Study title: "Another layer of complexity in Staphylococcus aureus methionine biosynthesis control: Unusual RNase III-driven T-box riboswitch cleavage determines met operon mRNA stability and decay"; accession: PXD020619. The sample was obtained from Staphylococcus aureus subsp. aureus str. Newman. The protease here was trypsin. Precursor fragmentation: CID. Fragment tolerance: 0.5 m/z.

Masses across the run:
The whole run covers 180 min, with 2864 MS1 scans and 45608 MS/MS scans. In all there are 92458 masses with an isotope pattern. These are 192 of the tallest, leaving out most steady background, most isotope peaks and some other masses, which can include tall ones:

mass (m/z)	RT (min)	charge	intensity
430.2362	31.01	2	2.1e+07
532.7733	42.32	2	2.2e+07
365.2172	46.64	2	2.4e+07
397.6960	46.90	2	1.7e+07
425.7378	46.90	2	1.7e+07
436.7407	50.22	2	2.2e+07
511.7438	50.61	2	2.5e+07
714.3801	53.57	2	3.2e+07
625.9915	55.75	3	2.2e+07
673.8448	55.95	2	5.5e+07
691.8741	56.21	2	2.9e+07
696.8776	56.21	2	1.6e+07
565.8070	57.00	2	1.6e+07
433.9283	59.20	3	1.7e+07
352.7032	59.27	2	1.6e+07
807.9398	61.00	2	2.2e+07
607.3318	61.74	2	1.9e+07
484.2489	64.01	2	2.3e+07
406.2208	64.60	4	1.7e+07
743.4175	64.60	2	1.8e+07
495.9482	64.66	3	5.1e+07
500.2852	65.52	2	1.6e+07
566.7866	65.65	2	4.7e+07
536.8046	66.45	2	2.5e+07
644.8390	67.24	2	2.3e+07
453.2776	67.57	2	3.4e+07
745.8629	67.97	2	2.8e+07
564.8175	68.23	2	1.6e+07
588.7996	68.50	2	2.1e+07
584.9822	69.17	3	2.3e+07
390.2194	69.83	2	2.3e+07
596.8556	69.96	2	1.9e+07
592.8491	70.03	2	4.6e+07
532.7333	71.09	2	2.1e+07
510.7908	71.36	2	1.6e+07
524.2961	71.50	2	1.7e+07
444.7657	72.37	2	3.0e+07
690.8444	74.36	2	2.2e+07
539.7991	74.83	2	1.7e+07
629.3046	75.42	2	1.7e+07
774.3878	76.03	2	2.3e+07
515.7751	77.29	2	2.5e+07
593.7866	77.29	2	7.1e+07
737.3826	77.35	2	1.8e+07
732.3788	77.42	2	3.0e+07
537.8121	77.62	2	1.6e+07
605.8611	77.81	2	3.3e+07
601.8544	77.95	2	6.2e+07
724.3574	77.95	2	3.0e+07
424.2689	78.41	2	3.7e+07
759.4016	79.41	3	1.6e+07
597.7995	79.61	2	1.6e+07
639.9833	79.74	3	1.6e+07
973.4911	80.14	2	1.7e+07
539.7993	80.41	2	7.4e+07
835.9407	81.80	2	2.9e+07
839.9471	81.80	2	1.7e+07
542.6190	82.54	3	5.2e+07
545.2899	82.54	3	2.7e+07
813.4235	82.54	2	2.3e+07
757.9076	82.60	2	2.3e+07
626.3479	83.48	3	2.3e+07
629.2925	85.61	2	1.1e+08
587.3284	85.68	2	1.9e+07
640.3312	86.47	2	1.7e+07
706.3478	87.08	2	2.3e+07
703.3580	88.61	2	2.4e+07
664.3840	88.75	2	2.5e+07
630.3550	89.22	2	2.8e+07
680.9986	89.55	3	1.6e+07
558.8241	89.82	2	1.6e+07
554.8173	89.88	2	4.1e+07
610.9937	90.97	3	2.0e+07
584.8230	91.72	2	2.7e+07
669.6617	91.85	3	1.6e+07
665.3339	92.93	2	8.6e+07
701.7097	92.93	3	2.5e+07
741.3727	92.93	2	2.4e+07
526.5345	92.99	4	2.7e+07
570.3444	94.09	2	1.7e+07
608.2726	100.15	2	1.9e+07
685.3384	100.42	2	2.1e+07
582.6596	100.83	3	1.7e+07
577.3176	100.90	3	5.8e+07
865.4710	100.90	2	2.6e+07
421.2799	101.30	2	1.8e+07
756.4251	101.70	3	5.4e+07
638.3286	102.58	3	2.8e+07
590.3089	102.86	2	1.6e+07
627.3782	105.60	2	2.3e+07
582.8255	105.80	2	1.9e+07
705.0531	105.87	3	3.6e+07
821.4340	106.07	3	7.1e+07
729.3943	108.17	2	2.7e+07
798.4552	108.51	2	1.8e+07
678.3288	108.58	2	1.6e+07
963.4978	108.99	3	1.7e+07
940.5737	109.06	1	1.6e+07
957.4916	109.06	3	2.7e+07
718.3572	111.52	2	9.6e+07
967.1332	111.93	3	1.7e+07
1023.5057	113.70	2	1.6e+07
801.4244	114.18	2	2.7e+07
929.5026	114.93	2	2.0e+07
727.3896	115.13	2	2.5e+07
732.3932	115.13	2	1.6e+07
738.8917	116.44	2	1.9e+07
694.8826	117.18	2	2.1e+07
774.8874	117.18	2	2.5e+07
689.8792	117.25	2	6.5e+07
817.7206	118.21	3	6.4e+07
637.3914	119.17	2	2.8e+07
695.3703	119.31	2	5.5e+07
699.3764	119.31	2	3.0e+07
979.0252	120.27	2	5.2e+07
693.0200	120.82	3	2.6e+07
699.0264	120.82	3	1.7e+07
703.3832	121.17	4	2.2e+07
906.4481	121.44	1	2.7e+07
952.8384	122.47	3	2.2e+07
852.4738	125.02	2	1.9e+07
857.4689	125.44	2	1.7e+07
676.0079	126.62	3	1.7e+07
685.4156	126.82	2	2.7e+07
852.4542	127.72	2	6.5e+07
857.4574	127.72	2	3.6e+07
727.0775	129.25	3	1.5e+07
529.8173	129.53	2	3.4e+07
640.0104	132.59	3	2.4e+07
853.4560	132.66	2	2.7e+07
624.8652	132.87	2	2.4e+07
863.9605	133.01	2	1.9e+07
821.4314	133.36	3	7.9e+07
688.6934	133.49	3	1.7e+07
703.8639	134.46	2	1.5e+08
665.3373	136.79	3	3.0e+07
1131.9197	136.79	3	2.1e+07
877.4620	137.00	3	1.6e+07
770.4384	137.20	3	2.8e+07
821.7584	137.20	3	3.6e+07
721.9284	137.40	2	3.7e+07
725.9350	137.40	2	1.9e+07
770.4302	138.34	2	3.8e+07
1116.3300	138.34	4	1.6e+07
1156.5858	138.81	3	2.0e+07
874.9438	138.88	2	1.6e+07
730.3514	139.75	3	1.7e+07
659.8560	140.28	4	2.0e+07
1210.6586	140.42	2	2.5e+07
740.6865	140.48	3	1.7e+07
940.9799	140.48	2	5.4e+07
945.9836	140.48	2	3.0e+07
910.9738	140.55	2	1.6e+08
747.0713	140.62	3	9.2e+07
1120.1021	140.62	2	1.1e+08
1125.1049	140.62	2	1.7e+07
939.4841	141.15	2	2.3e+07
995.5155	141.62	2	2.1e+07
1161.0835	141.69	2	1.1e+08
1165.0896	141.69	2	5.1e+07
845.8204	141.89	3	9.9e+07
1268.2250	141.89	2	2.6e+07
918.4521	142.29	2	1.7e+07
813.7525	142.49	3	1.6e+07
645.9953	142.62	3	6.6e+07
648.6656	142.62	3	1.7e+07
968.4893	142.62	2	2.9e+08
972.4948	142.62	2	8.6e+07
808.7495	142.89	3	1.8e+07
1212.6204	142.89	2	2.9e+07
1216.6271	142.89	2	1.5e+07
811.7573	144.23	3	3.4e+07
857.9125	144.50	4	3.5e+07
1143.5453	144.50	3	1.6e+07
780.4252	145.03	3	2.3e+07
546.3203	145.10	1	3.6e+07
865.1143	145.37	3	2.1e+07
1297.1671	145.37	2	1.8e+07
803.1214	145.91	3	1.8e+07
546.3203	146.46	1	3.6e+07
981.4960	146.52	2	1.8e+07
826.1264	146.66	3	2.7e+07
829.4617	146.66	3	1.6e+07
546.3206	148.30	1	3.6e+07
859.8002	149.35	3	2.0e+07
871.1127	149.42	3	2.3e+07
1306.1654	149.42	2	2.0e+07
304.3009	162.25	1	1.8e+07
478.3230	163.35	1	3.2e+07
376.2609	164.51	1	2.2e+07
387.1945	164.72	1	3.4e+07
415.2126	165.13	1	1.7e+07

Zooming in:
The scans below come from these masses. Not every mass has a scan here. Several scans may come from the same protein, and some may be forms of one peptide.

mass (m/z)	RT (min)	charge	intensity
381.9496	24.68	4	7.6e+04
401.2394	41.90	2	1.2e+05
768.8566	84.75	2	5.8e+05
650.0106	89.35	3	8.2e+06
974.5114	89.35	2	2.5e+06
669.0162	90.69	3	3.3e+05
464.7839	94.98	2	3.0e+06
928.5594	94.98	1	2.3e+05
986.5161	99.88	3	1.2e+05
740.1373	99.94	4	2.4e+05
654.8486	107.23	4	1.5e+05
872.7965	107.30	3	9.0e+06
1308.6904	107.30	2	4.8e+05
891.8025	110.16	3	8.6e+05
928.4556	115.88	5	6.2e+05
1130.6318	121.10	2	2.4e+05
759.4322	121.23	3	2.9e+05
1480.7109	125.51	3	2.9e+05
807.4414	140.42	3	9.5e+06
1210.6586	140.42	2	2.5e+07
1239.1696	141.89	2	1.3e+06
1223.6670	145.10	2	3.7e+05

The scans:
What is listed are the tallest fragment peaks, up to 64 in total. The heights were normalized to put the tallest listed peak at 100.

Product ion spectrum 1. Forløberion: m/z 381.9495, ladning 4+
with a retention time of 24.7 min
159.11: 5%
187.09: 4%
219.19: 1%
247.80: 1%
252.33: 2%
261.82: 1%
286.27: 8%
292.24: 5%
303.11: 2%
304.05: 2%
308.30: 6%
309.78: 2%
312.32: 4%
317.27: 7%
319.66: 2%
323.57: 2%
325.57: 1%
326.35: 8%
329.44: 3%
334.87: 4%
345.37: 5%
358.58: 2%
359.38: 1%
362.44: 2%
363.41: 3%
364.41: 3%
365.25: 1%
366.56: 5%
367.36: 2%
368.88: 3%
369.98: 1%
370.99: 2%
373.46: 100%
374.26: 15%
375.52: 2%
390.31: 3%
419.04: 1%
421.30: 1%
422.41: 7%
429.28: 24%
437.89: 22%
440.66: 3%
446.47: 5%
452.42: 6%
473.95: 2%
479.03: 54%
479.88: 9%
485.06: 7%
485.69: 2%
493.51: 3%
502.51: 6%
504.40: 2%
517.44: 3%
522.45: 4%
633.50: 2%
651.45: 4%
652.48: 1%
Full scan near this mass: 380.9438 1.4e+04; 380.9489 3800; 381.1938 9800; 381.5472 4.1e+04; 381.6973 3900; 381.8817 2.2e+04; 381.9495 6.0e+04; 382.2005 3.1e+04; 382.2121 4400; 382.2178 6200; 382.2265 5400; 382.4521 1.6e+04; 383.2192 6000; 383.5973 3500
Peptide candidates:
- AVHLTEQGADKAER, firm, 99%
From: Protein translocase subunit SecA 1 (secA1, A6QF62)
Peak identities: [(373.46, "y(7)++"), (437.89, "y(8)++"), (502.51, "y(9)++"), (308.30, "b(3)"), (522.45, "b(5)"), (651.45, "b(6)"), (390.31, "b(7)++"), (652.48, "b(6) isotope")]

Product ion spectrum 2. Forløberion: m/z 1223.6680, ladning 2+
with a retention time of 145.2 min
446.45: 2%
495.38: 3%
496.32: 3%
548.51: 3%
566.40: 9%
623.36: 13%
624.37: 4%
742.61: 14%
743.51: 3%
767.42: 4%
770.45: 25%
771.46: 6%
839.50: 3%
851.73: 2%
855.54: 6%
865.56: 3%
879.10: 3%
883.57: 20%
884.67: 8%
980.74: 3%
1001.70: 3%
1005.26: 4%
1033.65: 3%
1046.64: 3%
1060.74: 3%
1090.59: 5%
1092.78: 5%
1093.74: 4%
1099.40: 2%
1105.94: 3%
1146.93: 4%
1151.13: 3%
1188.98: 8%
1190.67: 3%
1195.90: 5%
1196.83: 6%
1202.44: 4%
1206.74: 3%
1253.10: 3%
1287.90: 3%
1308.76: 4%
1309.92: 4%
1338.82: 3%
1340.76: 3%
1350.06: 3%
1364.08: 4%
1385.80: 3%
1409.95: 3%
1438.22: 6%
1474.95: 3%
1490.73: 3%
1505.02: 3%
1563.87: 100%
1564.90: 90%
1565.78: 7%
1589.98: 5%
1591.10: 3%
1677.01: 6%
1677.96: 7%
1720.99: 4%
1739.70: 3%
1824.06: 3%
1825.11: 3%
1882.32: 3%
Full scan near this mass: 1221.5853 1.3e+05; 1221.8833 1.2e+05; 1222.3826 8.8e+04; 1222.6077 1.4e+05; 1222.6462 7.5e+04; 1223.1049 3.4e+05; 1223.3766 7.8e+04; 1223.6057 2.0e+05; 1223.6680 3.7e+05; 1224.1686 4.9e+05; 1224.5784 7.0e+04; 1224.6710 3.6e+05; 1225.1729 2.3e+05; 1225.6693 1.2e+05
Peptide candidates:
- (+26)-LQGLGAGFIPGTLNTEIYDSIIK, good, 90%
From: Cysteine synthase (cysK, P63870)
Peak identities: [(1308.76, "y(11)"), (1409.95, "y(12)"), (1563.87, "y(14)"), (1677.01, "y(15)"), (1824.06, "y(16)"), (1005.26, "y(19)++"), (495.38, "b(5)"), (566.40, "b(6)"), (623.36, "b(7)"), (770.45, "b(8)"), (883.57, "b(9)"), (548.51, "b(6)-H2O"), (865.56, "b(9)-H2O"), (742.61, "a(8)"), (855.54, "a(9)"), (624.37, "b(7) isotope"), (771.46, "b(8) isotope"), (884.67, "b(9) isotope"), (1309.92, "y(11) isotope"), (1564.90, "y(14) isotope"), (1677.96, "y(15) isotope"), (1825.11, "y(16) isotope")]

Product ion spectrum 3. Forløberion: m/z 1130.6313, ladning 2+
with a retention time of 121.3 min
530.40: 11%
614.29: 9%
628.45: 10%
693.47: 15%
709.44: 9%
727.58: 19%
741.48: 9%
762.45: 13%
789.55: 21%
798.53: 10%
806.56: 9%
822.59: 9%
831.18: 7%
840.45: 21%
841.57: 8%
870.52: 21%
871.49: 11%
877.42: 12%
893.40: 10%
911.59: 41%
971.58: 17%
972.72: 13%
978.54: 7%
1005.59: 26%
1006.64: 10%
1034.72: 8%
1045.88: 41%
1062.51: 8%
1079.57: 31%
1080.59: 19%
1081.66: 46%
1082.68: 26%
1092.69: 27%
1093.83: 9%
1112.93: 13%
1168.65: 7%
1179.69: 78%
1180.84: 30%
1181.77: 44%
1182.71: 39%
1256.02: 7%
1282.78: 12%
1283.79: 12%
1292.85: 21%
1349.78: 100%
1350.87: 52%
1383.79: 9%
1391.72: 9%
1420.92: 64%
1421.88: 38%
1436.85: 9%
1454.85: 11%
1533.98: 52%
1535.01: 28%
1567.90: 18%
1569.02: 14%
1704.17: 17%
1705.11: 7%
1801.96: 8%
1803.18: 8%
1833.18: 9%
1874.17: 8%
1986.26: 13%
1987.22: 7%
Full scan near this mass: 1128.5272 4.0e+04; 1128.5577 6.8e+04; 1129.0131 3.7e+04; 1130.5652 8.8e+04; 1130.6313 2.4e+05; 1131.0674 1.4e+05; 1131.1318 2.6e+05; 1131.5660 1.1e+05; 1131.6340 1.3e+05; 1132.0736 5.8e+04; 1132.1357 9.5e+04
Peptide candidates:
- VAKEEGILAGISSGAAIYAAIQK, firm, 99%
From: Cysteine synthase (cysK, P63870)
Peak identities: [(530.40, "y(5)"), (693.47, "y(6)"), (806.56, "y(7)"), (1005.59, "y(10)"), (1092.69, "y(11)"), (1179.69, "y(12)"), (1292.85, "y(13)"), (1349.78, "y(14)"), (1420.92, "y(15)"), (1533.98, "y(16)"), (1704.17, "y(18)"), (1833.18, "y(19)"), (1045.88, "y(21)++"), (614.29, "b(6)"), (727.58, "b(7)"), (840.45, "b(8)"), (911.59, "b(9)"), (1081.66, "b(11)"), (1168.65, "b(12)"), (628.45, "b(13)++"), (1383.79, "b(15)"), (1454.85, "b(16)"), (1567.90, "b(17)"), (1801.96, "b(19)"), (1986.26, "b(21)"), (789.55, "y(7)-NH3"), (709.44, "b(7)-H2O"), (822.59, "b(8)-H2O"), (1436.85, "b(16)-H2O"), (841.57, "b(8) isotope"), (1006.64, "y(10) isotope"), (1082.68, "b(11) isotope"), (1093.83, "y(11) isotope"), (1180.84, "y(12) isotope"), (1350.87, "y(14) isotope"), (1421.88, "y(15) isotope"), (1535.01, "y(16) isotope"), (1569.02, "b(17) isotope"), (1705.11, "y(18) isotope"), (1987.22, "b(21) isotope")]

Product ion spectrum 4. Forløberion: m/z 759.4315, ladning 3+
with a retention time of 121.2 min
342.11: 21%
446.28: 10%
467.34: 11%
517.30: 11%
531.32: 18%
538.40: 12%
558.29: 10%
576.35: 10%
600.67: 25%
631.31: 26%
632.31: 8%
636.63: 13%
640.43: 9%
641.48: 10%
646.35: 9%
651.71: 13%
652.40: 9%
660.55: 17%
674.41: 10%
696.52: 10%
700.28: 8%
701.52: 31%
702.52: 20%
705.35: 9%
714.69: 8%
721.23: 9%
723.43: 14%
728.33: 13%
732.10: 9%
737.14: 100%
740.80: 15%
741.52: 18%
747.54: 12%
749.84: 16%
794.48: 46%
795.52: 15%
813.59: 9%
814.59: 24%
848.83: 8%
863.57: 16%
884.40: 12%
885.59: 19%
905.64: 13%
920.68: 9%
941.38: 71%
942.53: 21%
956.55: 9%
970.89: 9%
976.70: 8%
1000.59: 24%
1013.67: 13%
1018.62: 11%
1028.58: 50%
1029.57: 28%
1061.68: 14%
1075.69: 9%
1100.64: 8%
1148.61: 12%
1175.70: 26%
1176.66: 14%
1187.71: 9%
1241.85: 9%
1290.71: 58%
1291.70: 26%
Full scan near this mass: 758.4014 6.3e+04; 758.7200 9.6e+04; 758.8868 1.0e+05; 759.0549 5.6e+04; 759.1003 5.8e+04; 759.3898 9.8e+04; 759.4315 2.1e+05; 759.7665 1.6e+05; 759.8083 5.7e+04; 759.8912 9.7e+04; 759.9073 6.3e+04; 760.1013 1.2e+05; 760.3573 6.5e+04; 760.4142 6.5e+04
Peptide candidates:
- VAK(+8)EEGILAGISSGAAIYAAIQK(+8), firm, 99%
From: Cysteine synthase (cysK, P63870)
Peak identities: [(467.34, "y(4)"), (538.40, "y(5)"), (701.52, "y(6)"), (814.59, "y(7)"), (885.59, "y(8)"), (956.55, "y(9)"), (1013.67, "y(10)"), (1100.64, "y(11)"), (1187.71, "y(12)"), (976.70, "b(10)"), (696.52, "b(15)++"), (732.10, "b(16)++"), (905.64, "b(19)++"), (941.38, "b(20)++"), (1061.68, "b(22)++")]

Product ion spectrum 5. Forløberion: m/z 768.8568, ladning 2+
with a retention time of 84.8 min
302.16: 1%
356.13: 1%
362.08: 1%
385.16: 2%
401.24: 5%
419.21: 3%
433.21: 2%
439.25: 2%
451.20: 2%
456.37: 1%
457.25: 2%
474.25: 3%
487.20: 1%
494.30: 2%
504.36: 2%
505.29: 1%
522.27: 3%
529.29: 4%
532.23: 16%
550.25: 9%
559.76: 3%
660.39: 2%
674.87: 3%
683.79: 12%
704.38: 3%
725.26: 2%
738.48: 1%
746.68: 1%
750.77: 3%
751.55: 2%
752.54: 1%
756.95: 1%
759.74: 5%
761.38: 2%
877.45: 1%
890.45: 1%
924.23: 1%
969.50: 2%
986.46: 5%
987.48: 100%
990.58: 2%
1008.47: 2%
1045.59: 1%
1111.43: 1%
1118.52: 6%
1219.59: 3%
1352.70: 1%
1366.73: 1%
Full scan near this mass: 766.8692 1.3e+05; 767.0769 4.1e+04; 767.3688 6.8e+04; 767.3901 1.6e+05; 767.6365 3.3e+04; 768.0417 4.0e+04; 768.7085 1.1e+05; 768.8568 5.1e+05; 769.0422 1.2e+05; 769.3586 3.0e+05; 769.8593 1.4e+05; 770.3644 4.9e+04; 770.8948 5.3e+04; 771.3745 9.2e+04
Peptide candidates:
- AVFTMPETMSQER(+10), firm, 99%
From: Cysteine synthase (cysK, P63870)
Peak identities: [(529.29, "y(4)"), (987.48, "y(8)"), (494.30, "y(8)++"), (1118.52, "y(9)"), (559.76, "y(9)++"), (1219.59, "y(10)"), (683.79, "y(11)++"), (419.21, "b(4)"), (550.25, "b(5)"), (877.45, "b(8)"), (1008.47, "b(9)"), (969.50, "y(8)-H2O"), (674.87, "y(11)-H2O++"), (401.24, "b(4)-H2O"), (532.23, "b(5)-H2O"), (990.58, "b(9)-H2O"), (522.27, "a(5)")]

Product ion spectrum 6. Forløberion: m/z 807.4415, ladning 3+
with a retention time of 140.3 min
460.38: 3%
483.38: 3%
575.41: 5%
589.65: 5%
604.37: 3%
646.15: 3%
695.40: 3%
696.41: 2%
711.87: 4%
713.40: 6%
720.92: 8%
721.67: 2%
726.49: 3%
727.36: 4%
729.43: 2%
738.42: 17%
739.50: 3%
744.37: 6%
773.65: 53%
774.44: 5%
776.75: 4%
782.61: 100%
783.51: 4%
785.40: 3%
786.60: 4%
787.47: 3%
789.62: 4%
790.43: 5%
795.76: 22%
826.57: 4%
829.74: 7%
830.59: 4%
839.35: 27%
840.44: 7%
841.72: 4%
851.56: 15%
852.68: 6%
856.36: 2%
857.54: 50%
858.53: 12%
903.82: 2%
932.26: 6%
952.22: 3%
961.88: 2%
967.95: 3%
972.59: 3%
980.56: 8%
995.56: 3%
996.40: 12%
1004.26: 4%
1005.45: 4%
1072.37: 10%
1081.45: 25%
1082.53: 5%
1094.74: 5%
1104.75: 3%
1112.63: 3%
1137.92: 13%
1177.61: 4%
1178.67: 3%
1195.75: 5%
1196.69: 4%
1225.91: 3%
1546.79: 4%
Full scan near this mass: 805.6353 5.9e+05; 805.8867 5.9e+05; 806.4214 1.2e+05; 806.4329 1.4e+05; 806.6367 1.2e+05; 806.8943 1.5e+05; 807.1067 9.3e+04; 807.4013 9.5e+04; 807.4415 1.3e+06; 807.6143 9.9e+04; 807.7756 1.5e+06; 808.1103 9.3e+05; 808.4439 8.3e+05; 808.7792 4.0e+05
Peptide candidates:
- LQGLGAGFIPGTLNTEIYDSIIK, firm, 99%
From: Cysteine synthase (cysK, P63870)
Peak identities: [(460.38, "y(4)"), (575.41, "y(5)"), (738.42, "y(6)"), (851.56, "y(7)"), (980.56, "y(8)"), (1195.75, "y(10)"), (782.61, "y(14)++"), (839.35, "y(15)++"), (744.37, "b(8)"), (857.54, "b(9)"), (1112.63, "b(12)"), (720.92, "b(15)++"), (785.40, "b(16)++"), (1137.92, "b(22)++"), (1177.61, "y(10)-H2O"), (1546.79, "y(14)-NH3"), (773.65, "y(14)-H2O++"), (726.49, "b(8)-H2O"), (727.36, "b(8)-NH3"), (604.37, "b(13)-H2O++"), (1072.37, "b(21)-H2O++"), (996.40, "y(19)-H2O++ or y(19)-NH3++"), (739.50, "y(6) isotope"), (852.68, "y(7) isotope"), (858.53, "b(9) isotope"), (1196.69, "y(10) isotope")]

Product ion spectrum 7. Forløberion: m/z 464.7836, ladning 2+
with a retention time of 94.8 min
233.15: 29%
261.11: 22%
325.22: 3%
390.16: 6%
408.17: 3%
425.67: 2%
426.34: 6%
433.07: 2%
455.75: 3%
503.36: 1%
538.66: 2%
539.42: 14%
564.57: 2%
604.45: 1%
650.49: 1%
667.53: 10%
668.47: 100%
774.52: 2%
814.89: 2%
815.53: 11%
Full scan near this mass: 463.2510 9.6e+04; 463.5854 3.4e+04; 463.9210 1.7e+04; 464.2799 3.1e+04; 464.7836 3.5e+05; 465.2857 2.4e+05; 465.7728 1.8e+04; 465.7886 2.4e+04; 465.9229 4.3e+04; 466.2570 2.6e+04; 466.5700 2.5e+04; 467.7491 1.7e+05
Peptide candidates:
- LFEITGLK(+8), firm, 99%
From: Anti-sigma-B factor antagonist (rsbV, P66837)
Peak identities: [(325.22, "y(3)"), (426.34, "y(4)"), (539.42, "y(5)"), (668.47, "y(6)"), (815.53, "y(7)"), (261.11, "b(2)"), (390.16, "b(3)"), (503.36, "b(4)"), (604.45, "b(5)"), (774.52, "b(7)"), (650.49, "y(6)-H2O"), (233.15, "a(2)"), (455.75, "prec-H2O++")]

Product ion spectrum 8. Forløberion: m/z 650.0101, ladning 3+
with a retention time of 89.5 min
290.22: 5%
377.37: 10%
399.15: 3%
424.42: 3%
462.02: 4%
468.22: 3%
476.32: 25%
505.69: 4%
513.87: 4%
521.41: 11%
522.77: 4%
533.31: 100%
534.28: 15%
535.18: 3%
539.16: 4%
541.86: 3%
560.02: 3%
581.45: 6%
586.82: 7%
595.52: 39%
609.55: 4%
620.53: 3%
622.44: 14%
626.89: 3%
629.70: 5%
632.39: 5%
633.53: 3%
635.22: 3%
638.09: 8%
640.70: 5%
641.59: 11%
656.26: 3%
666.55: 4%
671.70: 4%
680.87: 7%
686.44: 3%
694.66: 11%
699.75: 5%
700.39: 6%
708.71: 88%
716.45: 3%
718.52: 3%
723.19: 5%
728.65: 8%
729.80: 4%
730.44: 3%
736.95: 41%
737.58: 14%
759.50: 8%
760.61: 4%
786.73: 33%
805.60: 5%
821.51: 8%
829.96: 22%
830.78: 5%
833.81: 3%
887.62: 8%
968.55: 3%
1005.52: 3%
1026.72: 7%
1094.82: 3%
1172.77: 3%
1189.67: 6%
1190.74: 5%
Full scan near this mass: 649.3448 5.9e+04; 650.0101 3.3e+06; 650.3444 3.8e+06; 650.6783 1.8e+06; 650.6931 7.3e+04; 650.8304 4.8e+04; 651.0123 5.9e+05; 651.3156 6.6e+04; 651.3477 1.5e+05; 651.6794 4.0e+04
Peptide candidates:
- ALNQNDKELYILGVSDR, firm, 99%
From: Anti-sigma-B factor antagonist (rsbV, P66837)
Peak identities: [(290.22, "y(2)"), (377.37, "y(3)"), (476.32, "y(4)"), (533.31, "y(5)"), (759.50, "y(7)"), (1026.72, "b(9)"), (513.87, "b(9)++"), (1189.67, "b(10)"), (595.52, "b(10)++"), (708.71, "b(12)++"), (736.95, "b(13)++"), (786.73, "b(14)++"), (829.96, "b(15)++"), (887.62, "b(16)++"), (534.28, "y(5) isotope"), (760.61, "y(7) isotope"), (1190.74, "b(10) isotope")]

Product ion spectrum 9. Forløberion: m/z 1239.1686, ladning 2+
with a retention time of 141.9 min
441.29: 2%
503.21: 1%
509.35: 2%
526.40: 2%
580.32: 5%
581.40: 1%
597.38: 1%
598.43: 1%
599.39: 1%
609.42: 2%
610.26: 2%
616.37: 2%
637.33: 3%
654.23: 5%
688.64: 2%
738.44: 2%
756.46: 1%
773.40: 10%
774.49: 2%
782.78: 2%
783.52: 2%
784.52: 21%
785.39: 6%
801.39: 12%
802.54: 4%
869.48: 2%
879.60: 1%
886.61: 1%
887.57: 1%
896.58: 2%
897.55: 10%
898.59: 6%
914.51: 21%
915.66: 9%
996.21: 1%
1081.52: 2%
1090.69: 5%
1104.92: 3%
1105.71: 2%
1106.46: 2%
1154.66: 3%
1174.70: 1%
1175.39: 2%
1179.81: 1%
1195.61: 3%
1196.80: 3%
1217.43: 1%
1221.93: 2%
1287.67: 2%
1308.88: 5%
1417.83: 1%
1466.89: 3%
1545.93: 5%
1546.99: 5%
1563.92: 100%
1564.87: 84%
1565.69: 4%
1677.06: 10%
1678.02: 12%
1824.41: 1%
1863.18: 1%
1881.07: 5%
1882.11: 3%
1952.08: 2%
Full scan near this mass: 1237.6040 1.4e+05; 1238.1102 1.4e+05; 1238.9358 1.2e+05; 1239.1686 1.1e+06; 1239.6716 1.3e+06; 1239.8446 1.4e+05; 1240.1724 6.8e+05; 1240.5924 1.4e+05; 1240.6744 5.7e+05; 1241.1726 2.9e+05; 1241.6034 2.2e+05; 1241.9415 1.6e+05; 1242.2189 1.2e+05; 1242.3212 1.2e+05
Peptide candidates:
- (cam)-LQGLGAGFIPGTLNTEIYDSIIK, speculative, 25%
From: Cysteine synthase (cysK, P63870), if the peptide is right
Peak identities: [(1195.61, "y(10)"), (1308.88, "y(11)"), (1466.89, "y(13)"), (1563.92, "y(14)"), (1677.06, "y(15)"), (1881.07, "y(17)"), (654.23, "b(7)"), (801.39, "b(8)"), (914.51, "b(9)"), (1545.93, "y(14)-H2O"), (1546.99, "y(14)-NH3"), (580.32, "b(6)-NH3"), (637.33, "b(7)-NH3"), (784.52, "b(8)-NH3"), (896.58, "b(9)-H2O"), (897.55, "b(9)-NH3"), (773.40, "a(8) or y(14)-H2O++"), (581.40, "b(6)-NH3 isotope"), (785.39, "b(8)-NH3 isotope"), (802.54, "b(8) isotope"), (898.59, "b(9)-NH3 isotope"), (915.66, "b(9) isotope"), (1196.80, "y(10) isotope"), (1564.87, "y(14) isotope"), (1678.02, "y(15) isotope"), (1882.11, "y(17) isotope")]

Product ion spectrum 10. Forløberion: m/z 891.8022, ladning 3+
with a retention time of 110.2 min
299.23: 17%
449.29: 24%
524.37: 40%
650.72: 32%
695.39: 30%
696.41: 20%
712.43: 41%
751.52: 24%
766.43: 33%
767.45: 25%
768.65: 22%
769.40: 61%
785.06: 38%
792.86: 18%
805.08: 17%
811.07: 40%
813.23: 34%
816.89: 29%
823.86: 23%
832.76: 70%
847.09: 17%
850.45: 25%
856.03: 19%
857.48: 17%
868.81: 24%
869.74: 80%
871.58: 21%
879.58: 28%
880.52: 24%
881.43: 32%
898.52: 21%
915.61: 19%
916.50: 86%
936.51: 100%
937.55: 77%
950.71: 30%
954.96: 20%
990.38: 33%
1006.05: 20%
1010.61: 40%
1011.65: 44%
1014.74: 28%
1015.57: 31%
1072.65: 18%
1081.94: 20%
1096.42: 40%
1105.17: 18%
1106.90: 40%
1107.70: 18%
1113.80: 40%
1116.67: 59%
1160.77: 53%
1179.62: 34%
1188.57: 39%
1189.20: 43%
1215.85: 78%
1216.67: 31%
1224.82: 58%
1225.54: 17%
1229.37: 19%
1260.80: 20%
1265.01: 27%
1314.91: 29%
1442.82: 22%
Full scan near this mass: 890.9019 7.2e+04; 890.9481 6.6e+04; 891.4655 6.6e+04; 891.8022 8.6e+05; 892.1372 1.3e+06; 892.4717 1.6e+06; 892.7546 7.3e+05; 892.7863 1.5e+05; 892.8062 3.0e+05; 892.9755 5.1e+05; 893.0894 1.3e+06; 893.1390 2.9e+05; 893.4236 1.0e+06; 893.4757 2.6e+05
Peptide candidates: no confident match

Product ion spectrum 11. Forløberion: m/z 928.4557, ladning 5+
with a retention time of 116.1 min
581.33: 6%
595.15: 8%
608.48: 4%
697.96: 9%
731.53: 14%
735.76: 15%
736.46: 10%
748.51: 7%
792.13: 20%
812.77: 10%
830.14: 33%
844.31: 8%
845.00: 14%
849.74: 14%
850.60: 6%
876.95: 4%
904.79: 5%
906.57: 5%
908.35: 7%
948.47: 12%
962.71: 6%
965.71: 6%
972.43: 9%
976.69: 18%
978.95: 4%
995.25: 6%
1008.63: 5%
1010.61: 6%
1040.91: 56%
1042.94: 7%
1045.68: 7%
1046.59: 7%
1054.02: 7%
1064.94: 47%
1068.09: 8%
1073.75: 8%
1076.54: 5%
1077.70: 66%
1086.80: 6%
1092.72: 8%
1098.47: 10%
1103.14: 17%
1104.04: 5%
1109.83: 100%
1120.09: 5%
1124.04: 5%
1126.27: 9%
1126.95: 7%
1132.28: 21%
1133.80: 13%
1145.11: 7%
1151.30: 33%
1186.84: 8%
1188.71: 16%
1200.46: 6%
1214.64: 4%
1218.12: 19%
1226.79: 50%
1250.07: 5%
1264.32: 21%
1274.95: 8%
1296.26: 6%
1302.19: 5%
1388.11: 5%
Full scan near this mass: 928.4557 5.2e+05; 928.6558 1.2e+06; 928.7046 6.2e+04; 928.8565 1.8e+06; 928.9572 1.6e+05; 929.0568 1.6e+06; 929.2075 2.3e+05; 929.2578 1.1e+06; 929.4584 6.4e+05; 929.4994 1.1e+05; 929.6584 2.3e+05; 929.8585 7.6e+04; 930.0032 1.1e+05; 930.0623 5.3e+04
Peptide candidates:
- AKELKEEHGYFEPQQFENPANPEVHELTTGPELLQQFEGK, good, 90%
From: Cysteine synthase (cysK, P63870)
Peak identities: [(608.48, "y(5)"), (736.46, "y(6)"), (849.74, "y(7)"), (962.71, "y(8)"), (1188.71, "y(10)"), (1133.80, "y(20)++"), (1274.95, "y(23)++"), (965.71, "b(8)"), (731.53, "b(12)++"), (792.13, "b(20)+++"), (830.14, "b(21)+++"), (1064.94, "b(27)+++"), (1098.47, "b(28)+++"), (1132.28, "b(29)+++"), (1151.30, "b(30)+++"), (1264.32, "b(33)+++"), (948.47, "b(8)-NH3"), (844.31, "b(14)++ or y(23)-H2O+++"), (1103.14, "b(18)++ or y(29)+++"), (850.60, "y(7) isotope")]

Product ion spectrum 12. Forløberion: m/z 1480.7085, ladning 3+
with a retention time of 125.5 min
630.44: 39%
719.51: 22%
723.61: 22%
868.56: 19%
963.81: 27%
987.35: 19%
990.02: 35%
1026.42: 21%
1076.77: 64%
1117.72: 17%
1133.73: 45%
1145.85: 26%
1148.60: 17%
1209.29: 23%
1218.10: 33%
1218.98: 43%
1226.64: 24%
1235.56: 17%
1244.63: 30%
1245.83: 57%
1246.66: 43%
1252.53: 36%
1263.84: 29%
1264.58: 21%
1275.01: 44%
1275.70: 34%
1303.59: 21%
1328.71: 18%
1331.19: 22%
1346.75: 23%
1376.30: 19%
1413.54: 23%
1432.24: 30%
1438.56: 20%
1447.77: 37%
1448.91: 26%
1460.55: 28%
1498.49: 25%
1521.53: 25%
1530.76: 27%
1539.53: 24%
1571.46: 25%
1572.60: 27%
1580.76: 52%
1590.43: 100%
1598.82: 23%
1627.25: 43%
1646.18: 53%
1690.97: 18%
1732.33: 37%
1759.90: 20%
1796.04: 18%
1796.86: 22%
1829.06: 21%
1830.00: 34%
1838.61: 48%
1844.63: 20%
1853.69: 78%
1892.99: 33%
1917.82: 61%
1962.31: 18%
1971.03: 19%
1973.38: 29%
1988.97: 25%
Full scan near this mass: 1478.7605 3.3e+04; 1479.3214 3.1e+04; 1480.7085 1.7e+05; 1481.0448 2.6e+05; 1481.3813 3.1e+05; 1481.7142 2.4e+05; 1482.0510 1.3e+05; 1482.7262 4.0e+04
Peptide candidates:
- ELKEEHGYFEPQQFENPAN(deam)PEVHELTTGPELLQQFEGK, tentative, 40%
- ELKEEHGYFEPQQFENPANPEVHELTTGPELLQQFEGK picked at isotope +1, speculative, 35%
- ELKEEHGYFEPQQFEN(deam)PANPEVHELTTGPELLQQFEGK, speculative, 10%
From: Cysteine synthase (cysK, P63870)
Peak identities, assuming the first: [(1245.83, "y(11)"), (1346.75, "y(12)"), (1447.77, "y(13)"), (963.81, "y(17)++"), (1076.77, "y(19)++"), (1218.10, "y(22)++"), (1275.01, "y(23)++"), (1413.54, "y(25)++"), (1971.03, "y(34)++"), (1133.73, "b(9)"), (1376.30, "b(23)++"), (719.51, "y(6)-NH3"), (1209.29, "y(22)-H2O++"), (1829.06, "y(32)-H2O++"), (1244.63, "b(10)-H2O"), (1988.97, "b(16)-NH3"), (1246.66, "y(11) isotope"), (1448.91, "y(13) isotope")]

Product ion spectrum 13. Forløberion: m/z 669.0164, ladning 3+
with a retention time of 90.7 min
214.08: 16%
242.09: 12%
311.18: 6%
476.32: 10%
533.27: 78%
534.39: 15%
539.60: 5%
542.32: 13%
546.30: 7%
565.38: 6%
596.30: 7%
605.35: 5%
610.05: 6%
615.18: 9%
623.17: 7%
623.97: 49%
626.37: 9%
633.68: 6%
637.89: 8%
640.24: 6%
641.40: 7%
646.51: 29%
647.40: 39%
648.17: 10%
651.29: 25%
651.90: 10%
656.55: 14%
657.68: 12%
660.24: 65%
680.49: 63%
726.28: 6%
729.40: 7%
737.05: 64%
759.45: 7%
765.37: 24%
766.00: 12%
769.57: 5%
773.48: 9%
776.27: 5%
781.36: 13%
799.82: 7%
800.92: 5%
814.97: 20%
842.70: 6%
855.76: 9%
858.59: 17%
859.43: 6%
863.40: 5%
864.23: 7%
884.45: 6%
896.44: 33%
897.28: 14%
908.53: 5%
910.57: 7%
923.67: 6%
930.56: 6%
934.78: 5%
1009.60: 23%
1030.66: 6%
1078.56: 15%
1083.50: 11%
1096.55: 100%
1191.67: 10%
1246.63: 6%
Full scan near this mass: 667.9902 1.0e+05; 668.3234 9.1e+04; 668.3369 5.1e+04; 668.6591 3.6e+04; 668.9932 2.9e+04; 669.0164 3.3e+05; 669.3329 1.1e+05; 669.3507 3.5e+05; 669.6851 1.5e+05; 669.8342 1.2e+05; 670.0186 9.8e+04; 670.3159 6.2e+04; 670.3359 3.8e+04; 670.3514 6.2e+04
Relative to scan 8, the neutral mass is about 57.02 Da heavier. Recurring here: that scan's y(4), y(5) and y(7). Moved by the same mass, divided by the ion's charge: that scan's b(9) to 1083.50, b(9)++ to 542.32, b(10) to 1246.63, b(10)++ to 623.97, b(12)++ to 737.05.
Peptide candidates:
- (cam)-ALNQNDKELYILGVSDR, tentative, 55%
- ALNQNDK(cam)ELYILGVSDR, speculative, 10%
Localization is not certain.
From: Anti-sigma-B factor antagonist (rsbV, P66837), if the peptide is right
Peak identities, assuming the first: [(476.32, "y(4)"), (533.27, "y(5)"), (646.51, "y(6)"), (759.45, "y(7)"), (626.37, "y(16)+++"), (242.09, "b(2)"), (1083.50, "b(9)"), (542.32, "b(9)++"), (1246.63, "b(10)"), (623.97, "b(10)++"), (680.49, "b(11)++"), (737.05, "b(12)++"), (765.37, "b(13)++"), (814.97, "b(14)++"), (858.59, "b(15)++"), (637.89, "y(11)-H2O++"), (214.08, "a(2)"), (615.18, "b(10)-H2O++ or b(10)-NH3++"), (534.39, "y(5) isotope")]

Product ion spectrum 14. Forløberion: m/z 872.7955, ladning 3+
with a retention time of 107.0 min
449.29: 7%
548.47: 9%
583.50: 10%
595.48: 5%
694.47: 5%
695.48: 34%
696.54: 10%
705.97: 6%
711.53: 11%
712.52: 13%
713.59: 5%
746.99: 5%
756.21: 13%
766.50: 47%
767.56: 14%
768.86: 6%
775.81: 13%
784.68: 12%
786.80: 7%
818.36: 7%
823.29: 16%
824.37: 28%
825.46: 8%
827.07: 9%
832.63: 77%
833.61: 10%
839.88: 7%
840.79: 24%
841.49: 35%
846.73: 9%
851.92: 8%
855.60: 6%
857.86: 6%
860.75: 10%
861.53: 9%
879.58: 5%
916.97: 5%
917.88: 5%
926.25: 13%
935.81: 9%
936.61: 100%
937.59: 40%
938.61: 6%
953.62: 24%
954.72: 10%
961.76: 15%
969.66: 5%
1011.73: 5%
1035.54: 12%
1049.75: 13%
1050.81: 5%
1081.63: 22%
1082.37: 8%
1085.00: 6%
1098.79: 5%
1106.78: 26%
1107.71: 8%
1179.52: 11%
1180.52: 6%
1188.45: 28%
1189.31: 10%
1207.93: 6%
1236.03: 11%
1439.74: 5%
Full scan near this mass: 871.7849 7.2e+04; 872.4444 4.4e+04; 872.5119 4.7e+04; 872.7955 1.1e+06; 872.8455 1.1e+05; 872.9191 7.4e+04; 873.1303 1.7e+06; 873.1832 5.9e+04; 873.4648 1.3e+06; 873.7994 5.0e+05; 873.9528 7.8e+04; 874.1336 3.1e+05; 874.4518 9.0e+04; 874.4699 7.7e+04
Peptide candidates:
- IKPGDTIVEPTSGNTGIGLAFVC(cam)AAK, firm, 99%
From: Cysteine synthase (cysK, P63870)
Peak identities: [(449.29, "y(4)"), (548.47, "y(5)"), (695.48, "y(6)"), (766.50, "y(7)"), (879.58, "y(8)"), (936.61, "y(9)"), (1049.75, "y(10)"), (1106.78, "y(11)"), (832.63, "y(17)++"), (1188.45, "y(24)++"), (953.62, "b(9)"), (756.21, "b(15)++"), (784.68, "b(16)++"), (926.25, "b(19)++"), (961.76, "b(20)++"), (1035.54, "b(21)++"), (1236.03, "b(25)++"), (746.99, "b(15)-H2O++"), (860.75, "b(18)-H2O++"), (696.54, "y(6) isotope"), (767.56, "y(7) isotope"), (937.59, "y(9) isotope"), (954.72, "b(9) isotope"), (1107.71, "y(11) isotope")]

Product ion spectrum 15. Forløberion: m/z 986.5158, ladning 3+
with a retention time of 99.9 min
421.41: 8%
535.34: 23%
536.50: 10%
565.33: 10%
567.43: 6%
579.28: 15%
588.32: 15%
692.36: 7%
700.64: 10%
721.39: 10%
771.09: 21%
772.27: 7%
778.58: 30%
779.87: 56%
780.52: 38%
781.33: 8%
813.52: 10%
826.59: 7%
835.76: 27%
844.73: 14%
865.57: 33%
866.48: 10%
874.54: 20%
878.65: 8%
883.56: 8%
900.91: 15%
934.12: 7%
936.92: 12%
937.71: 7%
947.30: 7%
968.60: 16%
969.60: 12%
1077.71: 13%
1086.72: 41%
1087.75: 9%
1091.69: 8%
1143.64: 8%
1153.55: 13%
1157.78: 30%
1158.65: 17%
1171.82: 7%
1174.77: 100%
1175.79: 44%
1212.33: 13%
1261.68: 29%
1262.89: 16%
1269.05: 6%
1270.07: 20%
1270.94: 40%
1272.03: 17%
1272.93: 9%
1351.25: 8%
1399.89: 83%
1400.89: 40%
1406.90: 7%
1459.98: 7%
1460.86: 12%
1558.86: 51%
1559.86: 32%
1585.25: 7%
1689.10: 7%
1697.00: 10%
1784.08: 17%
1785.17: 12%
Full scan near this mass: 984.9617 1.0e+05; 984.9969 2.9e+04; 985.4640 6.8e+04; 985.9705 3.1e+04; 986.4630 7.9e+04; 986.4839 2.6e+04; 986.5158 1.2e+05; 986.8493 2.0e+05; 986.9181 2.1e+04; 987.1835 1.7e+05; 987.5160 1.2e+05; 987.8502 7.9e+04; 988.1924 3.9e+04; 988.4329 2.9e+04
Peptide candidates:
- KEYPNIEIVAIEPEASPVLSGGEPGPHK, firm, 99%
From: Cysteine synthase (cysK, P63870)
Peak identities: [(535.34, "y(5)"), (721.39, "y(7)"), (778.58, "y(8)"), (865.57, "y(9)"), (1077.71, "y(11)"), (1174.77, "y(12)"), (1261.68, "y(13)"), (1558.86, "y(16)"), (779.87, "y(16)++"), (844.73, "y(17)++"), (936.92, "y(19)++"), (874.54, "b(7)"), (1086.72, "b(9)"), (1157.78, "b(10)"), (1270.94, "b(11)"), (1399.89, "b(12)"), (700.64, "b(12)++"), (813.52, "b(14)++"), (1697.00, "b(15)"), (1784.08, "b(16)"), (1212.33, "b(23)++"), (771.09, "y(16)-H2O++"), (835.76, "y(17)-H2O++"), (883.56, "b(16)-H2O++"), (900.91, "y(18)++ or y(26)+++"), (536.50, "y(5) isotope"), (866.48, "y(9) isotope"), (1087.75, "b(9) isotope"), (1158.65, "b(10) isotope"), (1175.79, "y(12) isotope"), (1272.03, "b(11) isotope"), (1400.89, "b(12) isotope"), (1559.86, "y(16) isotope"), (1785.17, "b(16) isotope")]

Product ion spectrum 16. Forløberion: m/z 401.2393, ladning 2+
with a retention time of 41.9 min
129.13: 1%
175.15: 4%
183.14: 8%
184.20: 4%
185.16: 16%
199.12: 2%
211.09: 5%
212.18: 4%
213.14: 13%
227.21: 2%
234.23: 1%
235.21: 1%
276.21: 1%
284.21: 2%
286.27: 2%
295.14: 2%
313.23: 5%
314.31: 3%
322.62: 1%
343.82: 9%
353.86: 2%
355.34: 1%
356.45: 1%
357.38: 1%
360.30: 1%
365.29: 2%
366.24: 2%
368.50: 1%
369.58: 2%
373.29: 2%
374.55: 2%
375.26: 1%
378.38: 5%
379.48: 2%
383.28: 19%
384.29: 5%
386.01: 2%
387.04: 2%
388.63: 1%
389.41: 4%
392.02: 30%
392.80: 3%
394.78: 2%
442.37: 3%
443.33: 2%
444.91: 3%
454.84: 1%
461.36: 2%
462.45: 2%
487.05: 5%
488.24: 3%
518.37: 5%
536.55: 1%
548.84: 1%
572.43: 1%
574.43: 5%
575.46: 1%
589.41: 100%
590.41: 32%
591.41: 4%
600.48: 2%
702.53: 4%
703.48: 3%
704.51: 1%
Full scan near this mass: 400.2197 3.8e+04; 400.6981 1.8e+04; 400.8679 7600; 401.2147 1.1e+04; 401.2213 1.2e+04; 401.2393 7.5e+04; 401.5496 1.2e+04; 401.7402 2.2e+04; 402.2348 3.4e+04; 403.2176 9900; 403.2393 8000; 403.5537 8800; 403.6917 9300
Peptide candidates:
- VIALEEK, tentative, 50%
From: Protein translocase subunit SecA 1 (secA1, A6QF62), if the peptide is right
Peak identities: [(518.37, "y(4)"), (589.41, "y(5)"), (702.53, "y(6)"), (213.14, "b(2)"), (185.16, "a(2)"), (392.02, "prec-H2O++"), (590.41, "y(5) isotope")]

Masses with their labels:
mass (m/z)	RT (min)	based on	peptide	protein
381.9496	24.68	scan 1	AVHLTEQGADKAER	secA1
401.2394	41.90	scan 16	VIALEEK (only a guess)	secA1, if the peptide is right
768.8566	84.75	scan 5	AVFTMPETMSQER(+10)	cysK
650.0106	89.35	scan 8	ALNQNDKELYILGVSDR	rsbV
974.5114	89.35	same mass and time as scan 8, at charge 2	ALNQNDKELYILGVSDR	rsbV
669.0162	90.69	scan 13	(cam)-ALNQNDKELYILGVSDR (uncertain)	rsbV, if the peptide is right
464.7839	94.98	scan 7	LFEITGLK(+8)	rsbV
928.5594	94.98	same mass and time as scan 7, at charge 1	LFEITGLK(+8)	rsbV
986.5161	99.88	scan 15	KEYPNIEIVAIEPEASPVLSGGEPGPHK	cysK
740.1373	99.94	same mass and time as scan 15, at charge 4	KEYPNIEIVAIEPEASPVLSGGEPGPHK	cysK
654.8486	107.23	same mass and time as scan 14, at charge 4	IKPGDTIVEPTSGNTGIGLAFVC(cam)AAK	cysK
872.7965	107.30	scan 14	IKPGDTIVEPTSGNTGIGLAFVC(cam)AAK	cysK
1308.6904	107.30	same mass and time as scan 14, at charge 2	IKPGDTIVEPTSGNTGIGLAFVC(cam)AAK	cysK
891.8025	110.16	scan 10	no label	-
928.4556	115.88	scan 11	AKELKEEHGYFEPQQFENPANPEVHELTTGPELLQQFEGK	cysK
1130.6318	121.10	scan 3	VAKEEGILAGISSGAAIYAAIQK	cysK
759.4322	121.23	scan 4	VAK(+8)EEGILAGISSGAAIYAAIQK(+8)	cysK
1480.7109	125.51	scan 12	ELKEEHGYFEPQQFENPAN(deam)PEVHELTTGPELLQQFEGK (modification uncertain)	cysK
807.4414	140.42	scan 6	LQGLGAGFIPGTLNTEIYDSIIK	cysK
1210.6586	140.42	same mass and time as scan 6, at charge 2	LQGLGAGFIPGTLNTEIYDSIIK	cysK
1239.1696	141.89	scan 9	(cam)-LQGLGAGFIPGTLNTEIYDSIIK (only a guess)	cysK, if the peptide is right
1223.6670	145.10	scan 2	(+26)-LQGLGAGFIPGTLNTEIYDSIIK	cysK

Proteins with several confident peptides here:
- Scans 2, 3, 4, 5, 6, 11, 12, 14 and 15: 7 peptides of Cysteine synthase (cysK, P63870). These scans cover residues 63-88, 92-104, 131-170, 194-244 and 257-279 of its 310 residues. Scan 9 may belong here too.
- Scans 7 and 8: 2 peptides of Anti-sigma-B factor antagonist (rsbV, P66837). These scans cover residues 69-85 and 89-96 of its 108 residues. Scan 13 may belong here too.